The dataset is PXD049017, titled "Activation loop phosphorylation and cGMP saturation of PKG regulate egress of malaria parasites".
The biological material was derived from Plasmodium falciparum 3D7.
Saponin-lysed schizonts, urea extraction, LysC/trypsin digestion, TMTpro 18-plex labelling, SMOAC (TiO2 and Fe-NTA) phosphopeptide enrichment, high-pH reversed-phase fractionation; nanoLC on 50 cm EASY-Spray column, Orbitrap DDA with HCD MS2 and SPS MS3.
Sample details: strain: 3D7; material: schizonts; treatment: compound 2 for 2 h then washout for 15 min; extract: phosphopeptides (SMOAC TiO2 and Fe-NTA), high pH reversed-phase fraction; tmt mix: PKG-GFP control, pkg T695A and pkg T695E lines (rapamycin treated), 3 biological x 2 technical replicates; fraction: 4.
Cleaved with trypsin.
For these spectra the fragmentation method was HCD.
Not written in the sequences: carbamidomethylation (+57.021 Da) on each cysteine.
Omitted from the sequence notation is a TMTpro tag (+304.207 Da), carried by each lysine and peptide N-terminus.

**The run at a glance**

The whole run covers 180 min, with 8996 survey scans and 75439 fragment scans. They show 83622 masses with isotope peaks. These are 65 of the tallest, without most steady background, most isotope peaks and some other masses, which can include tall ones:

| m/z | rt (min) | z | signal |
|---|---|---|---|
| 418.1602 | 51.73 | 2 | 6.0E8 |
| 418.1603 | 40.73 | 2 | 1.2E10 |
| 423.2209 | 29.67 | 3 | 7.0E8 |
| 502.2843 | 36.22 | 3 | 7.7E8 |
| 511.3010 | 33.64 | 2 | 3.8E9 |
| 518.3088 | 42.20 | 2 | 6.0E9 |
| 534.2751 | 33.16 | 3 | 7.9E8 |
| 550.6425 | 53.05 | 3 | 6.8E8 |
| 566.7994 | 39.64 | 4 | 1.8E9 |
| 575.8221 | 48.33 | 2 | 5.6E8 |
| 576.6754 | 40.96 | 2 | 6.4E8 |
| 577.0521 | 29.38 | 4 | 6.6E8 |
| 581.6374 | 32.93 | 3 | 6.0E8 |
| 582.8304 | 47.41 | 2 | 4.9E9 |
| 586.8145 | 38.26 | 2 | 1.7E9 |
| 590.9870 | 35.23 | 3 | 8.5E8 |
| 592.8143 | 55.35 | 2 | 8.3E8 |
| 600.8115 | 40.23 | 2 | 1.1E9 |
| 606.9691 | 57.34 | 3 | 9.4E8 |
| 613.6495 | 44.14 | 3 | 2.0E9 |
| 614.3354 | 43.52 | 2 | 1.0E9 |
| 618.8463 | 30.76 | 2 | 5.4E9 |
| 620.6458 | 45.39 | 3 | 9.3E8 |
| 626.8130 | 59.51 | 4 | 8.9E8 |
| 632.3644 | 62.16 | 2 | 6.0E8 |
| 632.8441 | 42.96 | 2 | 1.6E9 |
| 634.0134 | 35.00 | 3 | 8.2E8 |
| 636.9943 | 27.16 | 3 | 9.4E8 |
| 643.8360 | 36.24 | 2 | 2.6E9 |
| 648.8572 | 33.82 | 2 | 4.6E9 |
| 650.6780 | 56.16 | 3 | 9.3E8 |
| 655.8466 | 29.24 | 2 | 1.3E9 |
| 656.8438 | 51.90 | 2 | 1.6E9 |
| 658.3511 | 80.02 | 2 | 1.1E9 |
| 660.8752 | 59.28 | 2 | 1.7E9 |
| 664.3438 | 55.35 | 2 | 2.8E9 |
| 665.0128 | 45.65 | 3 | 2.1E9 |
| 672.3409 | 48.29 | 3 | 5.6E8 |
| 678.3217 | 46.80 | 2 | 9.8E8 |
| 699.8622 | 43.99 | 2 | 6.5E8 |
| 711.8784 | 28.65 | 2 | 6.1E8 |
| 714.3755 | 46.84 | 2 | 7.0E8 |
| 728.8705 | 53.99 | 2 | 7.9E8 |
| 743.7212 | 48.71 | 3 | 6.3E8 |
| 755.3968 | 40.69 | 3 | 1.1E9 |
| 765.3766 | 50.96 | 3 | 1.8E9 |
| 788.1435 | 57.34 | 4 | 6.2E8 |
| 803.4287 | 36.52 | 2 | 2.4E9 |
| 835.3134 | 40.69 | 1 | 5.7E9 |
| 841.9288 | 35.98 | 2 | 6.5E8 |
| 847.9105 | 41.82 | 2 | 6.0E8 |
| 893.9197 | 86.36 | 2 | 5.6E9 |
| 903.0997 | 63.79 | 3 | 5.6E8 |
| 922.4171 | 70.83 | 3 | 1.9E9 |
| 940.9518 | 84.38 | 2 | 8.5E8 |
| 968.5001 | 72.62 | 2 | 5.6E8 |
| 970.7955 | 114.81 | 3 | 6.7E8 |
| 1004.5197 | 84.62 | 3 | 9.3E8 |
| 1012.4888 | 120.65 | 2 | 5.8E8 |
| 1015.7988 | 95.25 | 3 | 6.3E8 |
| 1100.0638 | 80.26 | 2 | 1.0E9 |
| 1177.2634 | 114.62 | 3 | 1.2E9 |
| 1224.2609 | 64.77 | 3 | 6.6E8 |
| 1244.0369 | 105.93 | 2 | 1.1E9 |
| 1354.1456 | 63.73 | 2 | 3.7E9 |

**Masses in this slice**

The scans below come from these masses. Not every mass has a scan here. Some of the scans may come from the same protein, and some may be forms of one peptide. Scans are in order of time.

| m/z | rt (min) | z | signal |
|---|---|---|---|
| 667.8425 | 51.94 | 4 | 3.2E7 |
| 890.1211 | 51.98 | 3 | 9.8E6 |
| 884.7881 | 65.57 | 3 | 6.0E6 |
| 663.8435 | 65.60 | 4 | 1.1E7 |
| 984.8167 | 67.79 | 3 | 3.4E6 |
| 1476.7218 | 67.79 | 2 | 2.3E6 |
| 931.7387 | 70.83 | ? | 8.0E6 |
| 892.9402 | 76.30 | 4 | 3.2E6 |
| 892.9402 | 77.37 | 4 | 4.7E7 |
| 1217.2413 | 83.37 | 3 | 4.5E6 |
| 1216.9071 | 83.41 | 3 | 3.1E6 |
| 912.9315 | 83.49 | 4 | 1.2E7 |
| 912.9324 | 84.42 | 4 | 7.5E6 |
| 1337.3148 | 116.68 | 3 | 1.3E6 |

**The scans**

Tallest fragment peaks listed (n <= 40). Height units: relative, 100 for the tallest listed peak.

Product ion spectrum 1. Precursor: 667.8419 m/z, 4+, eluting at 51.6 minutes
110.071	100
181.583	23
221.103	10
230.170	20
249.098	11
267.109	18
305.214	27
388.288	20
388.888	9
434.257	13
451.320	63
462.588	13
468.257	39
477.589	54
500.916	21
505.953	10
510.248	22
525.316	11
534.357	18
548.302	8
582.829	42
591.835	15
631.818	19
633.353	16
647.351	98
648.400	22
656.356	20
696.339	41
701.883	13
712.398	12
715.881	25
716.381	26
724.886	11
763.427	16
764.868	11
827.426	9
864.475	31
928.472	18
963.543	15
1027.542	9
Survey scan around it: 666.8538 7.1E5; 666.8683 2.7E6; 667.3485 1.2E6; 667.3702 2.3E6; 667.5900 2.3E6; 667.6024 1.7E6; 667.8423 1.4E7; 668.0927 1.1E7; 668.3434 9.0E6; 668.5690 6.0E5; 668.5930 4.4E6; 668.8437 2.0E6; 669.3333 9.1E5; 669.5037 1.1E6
Annotated peaks:
y1 451.320
y3 712.398
y4 827.426
y5 928.472
y6 1027.542
b1 434.257
b2 548.302
b5(2+) 631.818
b6(2+) 696.339
b7(2+) 764.868
b7(3+) 510.248
y2-CH4SO 534.357
y3-CH4SO 648.400
y4-CH4SO 763.427
y5-CH4SO 864.475
y6-CH4SO 963.543
b4-H3PO4(2+) 525.316
b5-H3PO4(2+) 582.829
b6-H3PO4(2+) 647.351
b7-H3PO4(2+) 715.881
EH-H2O internal 249.098
EH internal 267.109
Imm-H 110.071
tag ion 305.214
b7-H3PO4(2+) 13C 716.381
Hits:
#1 ENS(+79.97)KDEHIVTDNM(+15.99)K (near certain)

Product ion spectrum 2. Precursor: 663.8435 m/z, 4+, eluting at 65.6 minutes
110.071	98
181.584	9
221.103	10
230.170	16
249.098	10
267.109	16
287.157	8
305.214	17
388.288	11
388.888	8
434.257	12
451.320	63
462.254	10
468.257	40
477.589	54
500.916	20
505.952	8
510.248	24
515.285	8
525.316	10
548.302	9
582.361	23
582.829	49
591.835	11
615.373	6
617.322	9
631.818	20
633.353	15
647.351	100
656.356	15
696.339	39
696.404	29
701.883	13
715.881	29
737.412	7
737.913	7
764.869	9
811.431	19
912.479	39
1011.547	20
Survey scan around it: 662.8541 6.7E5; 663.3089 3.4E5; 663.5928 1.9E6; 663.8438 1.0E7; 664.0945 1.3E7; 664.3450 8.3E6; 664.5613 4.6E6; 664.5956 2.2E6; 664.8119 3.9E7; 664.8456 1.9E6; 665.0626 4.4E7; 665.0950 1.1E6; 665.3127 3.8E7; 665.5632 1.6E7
Against scan 1, this peptide measures about 15.99 Da lighter. Shared peaks include scan 1's b1, b2, b5(2+), b6(2+), b7(2+), b7(3+) and y1. Moved by the same mass: scan 1's y3 to 696.404, y4 to 811.431, y5 to 912.479, y6 to 1011.547.
Annotated peaks:
y1 451.320
y2 582.361
y3 696.404
y4 811.431
y5 912.479
y6 1011.547
b1 434.257
b2 548.302
b5(2+) 631.818
b6(2+) 696.339
b7(2+) 764.869
b7(3+) 510.248
b3-H3PO4 617.322
b4-H3PO4(2+) 525.316
b5-H3PO4(2+) 582.829
b6-H3PO4(2+) 647.351
b7-H3PO4(2+) 715.881
EH-H2O internal 249.098
EH internal 267.109
Imm-H 110.071
tag ion 305.214
Hits:
#1 ENS(+79.97)KDEHIVTDNMK (near certain)

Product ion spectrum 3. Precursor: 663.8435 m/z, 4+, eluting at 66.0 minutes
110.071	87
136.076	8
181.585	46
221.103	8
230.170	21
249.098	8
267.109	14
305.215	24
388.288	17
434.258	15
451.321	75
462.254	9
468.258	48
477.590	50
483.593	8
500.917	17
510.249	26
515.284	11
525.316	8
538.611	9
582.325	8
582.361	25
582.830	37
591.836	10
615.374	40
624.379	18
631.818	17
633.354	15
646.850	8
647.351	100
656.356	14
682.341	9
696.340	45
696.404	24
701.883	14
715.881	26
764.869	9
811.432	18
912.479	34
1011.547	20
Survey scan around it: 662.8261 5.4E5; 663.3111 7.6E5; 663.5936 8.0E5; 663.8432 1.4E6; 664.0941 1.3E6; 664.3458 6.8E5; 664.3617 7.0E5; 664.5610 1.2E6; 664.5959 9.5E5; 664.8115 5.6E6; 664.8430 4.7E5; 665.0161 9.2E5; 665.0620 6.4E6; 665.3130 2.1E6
Same precursor as scan 2 and at about the same time. Shared peaks include that scan's b7(2+), b7(3+), y1, y2, y3, y4, y5 and y6.
Annotated peaks:
y1 451.321
y2 582.361
y3 696.404
y4 811.432
y5 912.479
y6 1011.547
b1 434.258
b5(2+) 631.818
b6(2+) 696.340
b7(2+) 764.869
b7(3+) 510.249
b4-H3PO4(2+) 525.316
b5-H3PO4(2+) 582.830
b6-H3PO4(2+) 647.351
b7-H3PO4(2+) 715.881
EH-H2O internal 249.098
EH internal 267.109
Imm-H 110.071
tag ion 305.215
Hits:
#1 ENS(+79.97)KDEHIVTDNMK (near certain)

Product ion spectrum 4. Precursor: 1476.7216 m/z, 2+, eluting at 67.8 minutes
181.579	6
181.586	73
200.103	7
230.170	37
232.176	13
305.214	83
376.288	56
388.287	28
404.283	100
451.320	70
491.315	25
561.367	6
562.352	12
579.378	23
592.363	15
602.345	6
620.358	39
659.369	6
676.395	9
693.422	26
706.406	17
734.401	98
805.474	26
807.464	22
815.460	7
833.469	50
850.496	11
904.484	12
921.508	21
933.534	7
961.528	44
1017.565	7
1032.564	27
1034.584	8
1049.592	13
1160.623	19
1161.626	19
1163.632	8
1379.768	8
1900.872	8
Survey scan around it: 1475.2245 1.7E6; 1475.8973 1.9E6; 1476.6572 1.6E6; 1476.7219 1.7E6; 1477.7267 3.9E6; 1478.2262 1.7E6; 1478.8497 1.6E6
Annotated peaks:
y1 451.320
y2 579.378
y3 693.422
y4 807.464
y5 921.508
y6 1034.584
y7 1163.632
b1 404.283
b2 491.315
b3 620.358
b4 734.401
b5 833.469
b6 961.528
b7 1032.564
b8 1160.623
y2-H2O 561.367
y2-NH3 562.352
y3-NH3 676.395
y5-NH3 904.484
y6-NH3 1017.565
b3-H2O 602.345
b5-H2O 815.460
a1 376.288
a3 592.363
a4 706.406
a5 805.474
a6 933.534
QA internal 200.103
tag ion 305.214
b8 13C 1161.626
Hits:
#1 VSENVQAQYAS(+79.97)NNELNNNQK (very likely)
#2 VSENVQAQY(+79.97)ASNNELNNNQK (long shot)

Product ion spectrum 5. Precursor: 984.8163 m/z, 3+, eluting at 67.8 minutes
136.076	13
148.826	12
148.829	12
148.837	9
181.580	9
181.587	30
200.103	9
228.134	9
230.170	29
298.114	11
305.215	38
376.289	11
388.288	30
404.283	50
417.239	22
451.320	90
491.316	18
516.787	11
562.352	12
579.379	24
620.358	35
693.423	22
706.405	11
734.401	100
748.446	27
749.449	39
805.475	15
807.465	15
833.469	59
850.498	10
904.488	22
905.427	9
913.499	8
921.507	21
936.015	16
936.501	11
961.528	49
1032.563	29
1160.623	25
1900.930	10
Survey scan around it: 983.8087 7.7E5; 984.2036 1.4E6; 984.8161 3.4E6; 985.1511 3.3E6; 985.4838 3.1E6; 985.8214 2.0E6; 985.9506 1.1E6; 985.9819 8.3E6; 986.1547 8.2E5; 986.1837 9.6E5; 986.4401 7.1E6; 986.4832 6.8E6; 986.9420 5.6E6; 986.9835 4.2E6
The same neutral mass as scan 4, in a different charge state and at about the same time. The peaks in common include scan 4's b6, b7, b8, y1, y2, y3, y4 and y5.
Annotated peaks:
y1 451.320
y2 579.379
y3 693.423
y4 807.465
y5 921.507
b1 404.283
b2 491.316
b3 620.358
b4 734.401
b5 833.469
b6 961.528
b7 1032.563
b8 1160.623
y2-NH3 562.352
y5-NH3 904.488
a1 376.289
a4 706.405
a5 805.475
QA internal 200.103
VQ internal 228.134
Imm-Y 136.076
tag ion 305.215
Hits:
#1 VSENVQAQYAS(+79.97)NNELNNNQK (very likely)
#2 VSENVQAQY(+79.97)ASNNELNNNQK (long shot)

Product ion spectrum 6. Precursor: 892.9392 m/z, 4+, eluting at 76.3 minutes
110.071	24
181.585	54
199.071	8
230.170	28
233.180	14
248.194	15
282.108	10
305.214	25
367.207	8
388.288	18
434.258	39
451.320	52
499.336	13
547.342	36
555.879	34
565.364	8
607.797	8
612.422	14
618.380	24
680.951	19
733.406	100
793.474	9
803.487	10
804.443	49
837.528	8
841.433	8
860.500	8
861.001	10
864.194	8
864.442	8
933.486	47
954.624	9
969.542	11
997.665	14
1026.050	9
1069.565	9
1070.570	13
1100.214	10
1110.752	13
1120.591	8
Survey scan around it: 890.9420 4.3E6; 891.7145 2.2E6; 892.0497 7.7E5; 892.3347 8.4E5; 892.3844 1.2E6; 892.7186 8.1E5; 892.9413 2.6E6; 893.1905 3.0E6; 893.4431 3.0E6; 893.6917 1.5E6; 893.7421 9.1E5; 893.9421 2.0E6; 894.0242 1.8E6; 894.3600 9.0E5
Annotated peaks:
y1 451.320
y3 997.665
y3(2+) 499.336
y4 1110.752
y4(2+) 555.879
y5(2+) 612.422
y6(2+) 680.951
y9(2+) 860.500
y12(2+) 1026.050
y13(2+) 1069.565
b1 434.258
b2 547.342
b3 618.380
b4 733.406
b5 804.443
b6 933.486
Imm-H 110.071
tag ion 305.214
y9(2+) 13C 861.001
Hits:
#1 ELADAETT(+79.97)DTSDSEDEDHIINKK (long shot)
#2 ELADAETTDT(+79.97)SDSEDEDHIINKK (long shot)
#3 ELADAETTDTS(+79.97)DSEDEDHIINKK (long shot)
#4 ELADAET(+79.97)TDTSDSEDEDHIINKK (long shot)

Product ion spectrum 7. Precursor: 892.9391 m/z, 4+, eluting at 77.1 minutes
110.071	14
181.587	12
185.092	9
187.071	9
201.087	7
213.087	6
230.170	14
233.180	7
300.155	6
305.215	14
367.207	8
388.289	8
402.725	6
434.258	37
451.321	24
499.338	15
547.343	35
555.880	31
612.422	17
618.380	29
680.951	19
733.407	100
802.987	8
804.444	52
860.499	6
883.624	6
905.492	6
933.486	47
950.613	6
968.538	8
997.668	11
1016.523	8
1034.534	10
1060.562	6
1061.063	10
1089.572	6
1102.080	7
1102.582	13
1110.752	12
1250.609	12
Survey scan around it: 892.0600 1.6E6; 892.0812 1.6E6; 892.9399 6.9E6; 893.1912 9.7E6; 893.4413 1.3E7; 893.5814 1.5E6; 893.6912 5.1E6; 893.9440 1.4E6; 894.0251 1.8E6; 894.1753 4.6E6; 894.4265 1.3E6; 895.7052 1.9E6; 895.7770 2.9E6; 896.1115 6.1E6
Annotated peaks:
y1 451.321
y2 883.624
y3 997.668
y3(2+) 499.338
y4 1110.752
y4(2+) 555.880
y5(2+) 612.422
y6(2+) 680.951
y8(2+) 802.987
y9(2+) 860.499
y11(2+) 968.538
b1 434.258
b2 547.343
b3 618.380
b4 733.407
b5 804.444
b6 933.486
b7 1034.534
b9 1250.609
y13-H3PO4(2+) 1060.562
b7-H2O 1016.523
a6 905.492
AD internal 187.071
AE internal 201.087
LAD internal 300.155
Imm-H 110.071
tag ion 305.215
y13-H3PO4(2+) 13C 1061.063
Hits:
#1 ELADAETTDTS(+79.97)DSEDEDHIINKK (likely)
#2 ELADAETTDTSDS(+79.97)EDEDHIINKK (long shot)
#3 ELADAETTDT(+79.97)SDSEDEDHIINKK (long shot)

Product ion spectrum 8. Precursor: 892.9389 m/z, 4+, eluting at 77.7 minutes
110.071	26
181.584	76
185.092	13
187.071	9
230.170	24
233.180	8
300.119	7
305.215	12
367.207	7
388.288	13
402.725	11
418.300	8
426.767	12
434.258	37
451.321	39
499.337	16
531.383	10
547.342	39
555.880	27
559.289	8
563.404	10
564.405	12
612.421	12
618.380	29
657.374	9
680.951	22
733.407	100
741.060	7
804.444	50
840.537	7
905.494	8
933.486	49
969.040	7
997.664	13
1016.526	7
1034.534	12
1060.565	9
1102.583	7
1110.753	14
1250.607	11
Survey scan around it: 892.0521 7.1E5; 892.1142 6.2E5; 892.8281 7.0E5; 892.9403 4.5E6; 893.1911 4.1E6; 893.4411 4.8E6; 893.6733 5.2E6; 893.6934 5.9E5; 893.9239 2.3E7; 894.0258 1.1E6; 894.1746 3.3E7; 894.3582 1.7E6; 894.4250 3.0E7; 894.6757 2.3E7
Annotated peaks:
y1 451.321
y3 997.664
y3(2+) 499.337
y4 1110.753
y4(2+) 555.880
y5(2+) 612.421
y6(2+) 680.951
b1 434.258
b2 547.342
b3 618.380
b4 733.407
b5 804.444
b6 933.486
b7 1034.534
b9 1250.607
y13-H3PO4(2+) 1060.565
b7-H2O 1016.526
a6 905.494
AD internal 187.071
Imm-H 110.071
tag ion 305.215
Hits:
#1 ELADAETTDTS(+79.97)DSEDEDHIINKK (toss-up)
#2 ELADAETTDTSDS(+79.97)EDEDHIINKK (toss-up)
#3 ELADAETTDT(+79.97)SDSEDEDHIINKK (long shot)

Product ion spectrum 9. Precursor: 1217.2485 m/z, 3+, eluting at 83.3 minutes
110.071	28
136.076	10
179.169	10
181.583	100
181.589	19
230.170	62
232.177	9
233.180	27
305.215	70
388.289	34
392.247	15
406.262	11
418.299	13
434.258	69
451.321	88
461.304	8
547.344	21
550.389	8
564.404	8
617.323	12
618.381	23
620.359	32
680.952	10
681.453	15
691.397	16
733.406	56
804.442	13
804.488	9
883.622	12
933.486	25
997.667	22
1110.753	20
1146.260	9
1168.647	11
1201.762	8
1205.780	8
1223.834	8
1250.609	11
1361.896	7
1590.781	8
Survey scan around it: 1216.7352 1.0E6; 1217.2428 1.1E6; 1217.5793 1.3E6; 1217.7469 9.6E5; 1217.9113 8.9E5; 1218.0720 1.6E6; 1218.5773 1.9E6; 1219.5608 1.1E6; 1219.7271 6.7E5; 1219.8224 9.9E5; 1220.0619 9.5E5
Annotated peaks:
y1 451.321
y2 883.622
y3 997.667
y4 1110.753
y5 1223.834
y6(2+) 680.952
b1 434.258
b2 547.344
b3 618.381
b4 733.406
b5 804.442
b6 933.486
b9 1250.609
a1 406.262
Imm-H 110.071
tag ion 305.215
y6(2+) 13C 681.453
Hits:
#1 ELADAETTDTS(+79.97)DS(+79.97)EDEDHIINKK with an M+1 precursor (toss-up)
#2 ELADAETTDT(+79.97)S(+79.97)DSEDEDHIINKK with an M+1 precursor (long shot)
#3 ELADAETTDT(+79.97)SDS(+79.97)EDEDHIINKK with an M+1 precursor (long shot)

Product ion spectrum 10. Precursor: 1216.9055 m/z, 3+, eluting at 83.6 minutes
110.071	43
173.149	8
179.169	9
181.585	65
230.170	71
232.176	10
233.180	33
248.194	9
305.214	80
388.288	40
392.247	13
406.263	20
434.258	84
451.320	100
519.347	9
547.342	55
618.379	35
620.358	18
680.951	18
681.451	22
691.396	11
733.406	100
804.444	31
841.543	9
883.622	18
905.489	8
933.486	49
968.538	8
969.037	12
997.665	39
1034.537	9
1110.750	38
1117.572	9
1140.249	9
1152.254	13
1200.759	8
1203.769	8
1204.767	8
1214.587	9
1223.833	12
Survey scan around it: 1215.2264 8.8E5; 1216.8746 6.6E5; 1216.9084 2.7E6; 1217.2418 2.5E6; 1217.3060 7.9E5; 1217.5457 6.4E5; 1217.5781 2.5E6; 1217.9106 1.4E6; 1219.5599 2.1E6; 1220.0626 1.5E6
Annotated peaks:
y1 451.320
y2 883.622
y3 997.665
y4 1110.750
y5 1223.833
y6(2+) 680.951
y11(2+) 968.538
b1 434.258
b2 547.342
b3 618.379
b4 733.406
b5 804.444
b6 933.486
b7 1034.537
b8-H2O 1117.572
a1 406.263
a2 519.347
a6 905.489
Imm-H 110.071
tag ion 305.214
y6(2+) 13C 681.451
y11(2+) 13C 969.037
Hits:
#1 ELADAETTDT(+79.97)S(+79.97)DSEDEDHIINKK (long shot)
#2 ELADAETT(+79.97)DTS(+79.97)DSEDEDHIINKK (long shot)
#3 ELADAETT(+79.97)DT(+79.97)SDSEDEDHIINKK (long shot)
#4 ELADAETTDTS(+79.97)DS(+79.97)EDEDHIINKK (long shot)

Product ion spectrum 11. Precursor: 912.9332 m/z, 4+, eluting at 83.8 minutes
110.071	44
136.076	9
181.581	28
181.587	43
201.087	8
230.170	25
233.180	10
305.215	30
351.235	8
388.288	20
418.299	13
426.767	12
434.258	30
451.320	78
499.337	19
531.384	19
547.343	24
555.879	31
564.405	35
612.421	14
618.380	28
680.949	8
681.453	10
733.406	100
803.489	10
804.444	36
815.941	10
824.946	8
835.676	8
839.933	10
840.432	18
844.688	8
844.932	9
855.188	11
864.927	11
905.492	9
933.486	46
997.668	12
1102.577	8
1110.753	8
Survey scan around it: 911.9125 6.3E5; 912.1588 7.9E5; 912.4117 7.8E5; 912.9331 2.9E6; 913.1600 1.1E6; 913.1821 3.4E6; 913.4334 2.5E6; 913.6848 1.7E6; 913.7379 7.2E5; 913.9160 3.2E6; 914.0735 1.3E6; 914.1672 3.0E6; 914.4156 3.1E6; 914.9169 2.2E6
Annotated peaks:
y1 451.320
y3 997.668
y3(2+) 499.337
y4 1110.753
y4(2+) 555.879
y5(2+) 612.421
y6(2+) 680.949
b1 434.258
b2 547.343
b3 618.380
b4 733.406
b5 804.444
b6 933.486
a6 905.492
AE internal 201.087
Imm-H 110.071
tag ion 305.215
y6(2+) 13C 681.453
Hits:
#1 ELADAETTDTS(+79.97)DS(+79.97)EDEDHIINKK (long shot)
#2 ELADAETTDT(+79.97)S(+79.97)DSEDEDHIINKK (long shot)
#3 ELADAETTDT(+79.97)SDS(+79.97)EDEDHIINKK (long shot)
#4 ELADAETT(+79.97)DTS(+79.97)DSEDEDHIINKK (long shot)

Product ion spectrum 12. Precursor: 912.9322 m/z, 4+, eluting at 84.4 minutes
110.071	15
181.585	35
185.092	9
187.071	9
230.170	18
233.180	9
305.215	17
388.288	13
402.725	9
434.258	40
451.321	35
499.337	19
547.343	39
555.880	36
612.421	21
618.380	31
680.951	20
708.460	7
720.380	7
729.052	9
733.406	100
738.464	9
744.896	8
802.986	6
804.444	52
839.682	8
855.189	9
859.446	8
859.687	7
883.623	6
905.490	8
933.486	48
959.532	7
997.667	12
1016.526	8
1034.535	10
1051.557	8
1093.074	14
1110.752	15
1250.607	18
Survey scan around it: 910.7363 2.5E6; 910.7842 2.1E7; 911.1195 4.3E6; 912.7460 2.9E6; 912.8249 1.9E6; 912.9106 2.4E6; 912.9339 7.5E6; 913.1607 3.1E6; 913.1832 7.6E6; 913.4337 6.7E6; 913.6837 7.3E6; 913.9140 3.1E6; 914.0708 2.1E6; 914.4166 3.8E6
Annotated peaks:
y1 451.321
y2 883.623
y3 997.667
y3(2+) 499.337
y4 1110.752
y4(2+) 555.880
y5(2+) 612.421
y6(2+) 680.951
y7(2+) 738.464
y8(2+) 802.986
b1 434.258
b2 547.343
b3 618.380
b4 733.406
b5 804.444
b6 933.486
b7 1034.535
b9 1250.607
y11-H3PO4(2+) 959.532
b7-H2O 1016.526
a6 905.490
AD internal 187.071
Imm-H 110.071
tag ion 305.215
Hits:
#1 ELADAETTDTS(+79.97)DS(+79.97)EDEDHIINKK (likely)
#2 ELADAETTDT(+79.97)SDS(+79.97)EDEDHIINKK (long shot)

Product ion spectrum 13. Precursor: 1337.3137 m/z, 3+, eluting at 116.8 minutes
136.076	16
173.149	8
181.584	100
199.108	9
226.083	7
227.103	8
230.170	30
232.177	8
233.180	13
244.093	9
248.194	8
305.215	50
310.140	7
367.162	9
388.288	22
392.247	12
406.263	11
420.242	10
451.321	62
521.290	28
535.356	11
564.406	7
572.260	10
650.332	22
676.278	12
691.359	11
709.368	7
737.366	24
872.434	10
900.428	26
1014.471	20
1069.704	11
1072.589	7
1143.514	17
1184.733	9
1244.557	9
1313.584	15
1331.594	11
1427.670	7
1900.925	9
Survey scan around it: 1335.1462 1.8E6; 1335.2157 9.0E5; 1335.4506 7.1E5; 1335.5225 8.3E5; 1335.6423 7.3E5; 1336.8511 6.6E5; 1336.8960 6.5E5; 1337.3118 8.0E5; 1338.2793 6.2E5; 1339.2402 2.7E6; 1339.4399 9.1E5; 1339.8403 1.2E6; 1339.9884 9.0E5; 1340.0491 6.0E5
Annotated peaks:
y1 451.321
y3 1069.704
y3(2+) 535.356
y4 1184.733
b1 406.263
b2 521.290
b3 650.332
b4 737.366
b5 900.428
b6 1014.471
b7 1143.514
b8 1244.557
b9 1331.594
b9-H2O 1313.584
a4 709.368
a5 872.434
NE-H2O internal 226.083
NE internal 244.093
Imm-Y 136.076
tag ion 305.215
Hits:
#1 TDESYNETSLLS(+79.97)SDEEGEVNLEDWKK (toss-up)
#2 TDESYNETSLLSS(+79.97)DEEGEVNLEDWKK (toss-up)

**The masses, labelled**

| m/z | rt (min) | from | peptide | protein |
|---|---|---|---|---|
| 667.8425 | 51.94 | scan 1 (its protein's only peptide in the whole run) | ENS(+79.97)KDEHIVTDNM(+15.99)K | tRNA (guanine-N(7)-)-methyltransferase (Q8II90) (rests on one peptide) |
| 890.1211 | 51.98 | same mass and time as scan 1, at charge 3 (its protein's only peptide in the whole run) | ENS(+79.97)KDEHIVTDNM(+15.99)K | tRNA (guanine-N(7)-)-methyltransferase (Q8II90) (rests on one peptide) |
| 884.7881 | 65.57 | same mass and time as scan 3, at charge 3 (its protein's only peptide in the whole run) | ENS(+79.97)KDEHIVTDNMK | tRNA (guanine-N(7)-)-methyltransferase (Q8II90) (rests on one peptide) |
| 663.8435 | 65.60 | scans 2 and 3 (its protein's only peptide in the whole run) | ENS(+79.97)KDEHIVTDNMK | tRNA (guanine-N(7)-)-methyltransferase (Q8II90) (rests on one peptide) |
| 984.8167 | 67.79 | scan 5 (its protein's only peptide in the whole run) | VSENVQAQYAS(+79.97)NNELNNNQK (site uncertain) | CCAAT-binding transcription factor, putative (Q8IEN4) (rests on one peptide) |
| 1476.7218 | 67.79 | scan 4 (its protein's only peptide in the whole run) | VSENVQAQYAS(+79.97)NNELNNNQK (site uncertain) | CCAAT-binding transcription factor, putative (Q8IEN4) (rests on one peptide) |
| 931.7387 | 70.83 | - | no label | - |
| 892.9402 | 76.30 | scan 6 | ELADAETT(+79.97)DTSDSEDEDHIINKK (site uncertain) | Sporozoite and liver stage tryptophan-rich protein, putative (Q8IBD1) |
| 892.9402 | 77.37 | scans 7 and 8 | ELADAETTDTS(+79.97)DSEDEDHIINKK (site uncertain) | Sporozoite and liver stage tryptophan-rich protein, putative (Q8IBD1) |
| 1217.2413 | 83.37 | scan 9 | ELADAETTDTS(+79.97)DS(+79.97)EDEDHIINKK with an M+1 precursor (only a guess) | Sporozoite and liver stage tryptophan-rich protein, putative (Q8IBD1), if the peptide is right |
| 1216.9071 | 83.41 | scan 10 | ELADAETTDT(+79.97)S(+79.97)DSEDEDHIINKK (only a guess) | Sporozoite and liver stage tryptophan-rich protein, putative (Q8IBD1), if the peptide is right |
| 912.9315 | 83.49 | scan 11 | ELADAETTDTS(+79.97)DS(+79.97)EDEDHIINKK (only a guess) | Sporozoite and liver stage tryptophan-rich protein, putative (Q8IBD1), if the peptide is right |
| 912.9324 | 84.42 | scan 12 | ELADAETTDTS(+79.97)DS(+79.97)EDEDHIINKK (site uncertain) | Sporozoite and liver stage tryptophan-rich protein, putative (Q8IBD1) |
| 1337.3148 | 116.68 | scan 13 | TDESYNETSLLS(+79.97)SDEEGEVNLEDWKK (site uncertain) | Sporozoite and liver stage tryptophan-rich protein, putative (Q8IBD1) |

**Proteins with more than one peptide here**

- Scans 6, 7, 8, 12 and 13: 2 peptides of Sporozoite and liver stage tryptophan-rich protein, putative (PF3D7_0830500, Q8IBD1). These scans cover residues 93-115 and 148-173 of its 675 residues. Scans 9, 10 and 11 may belong here too.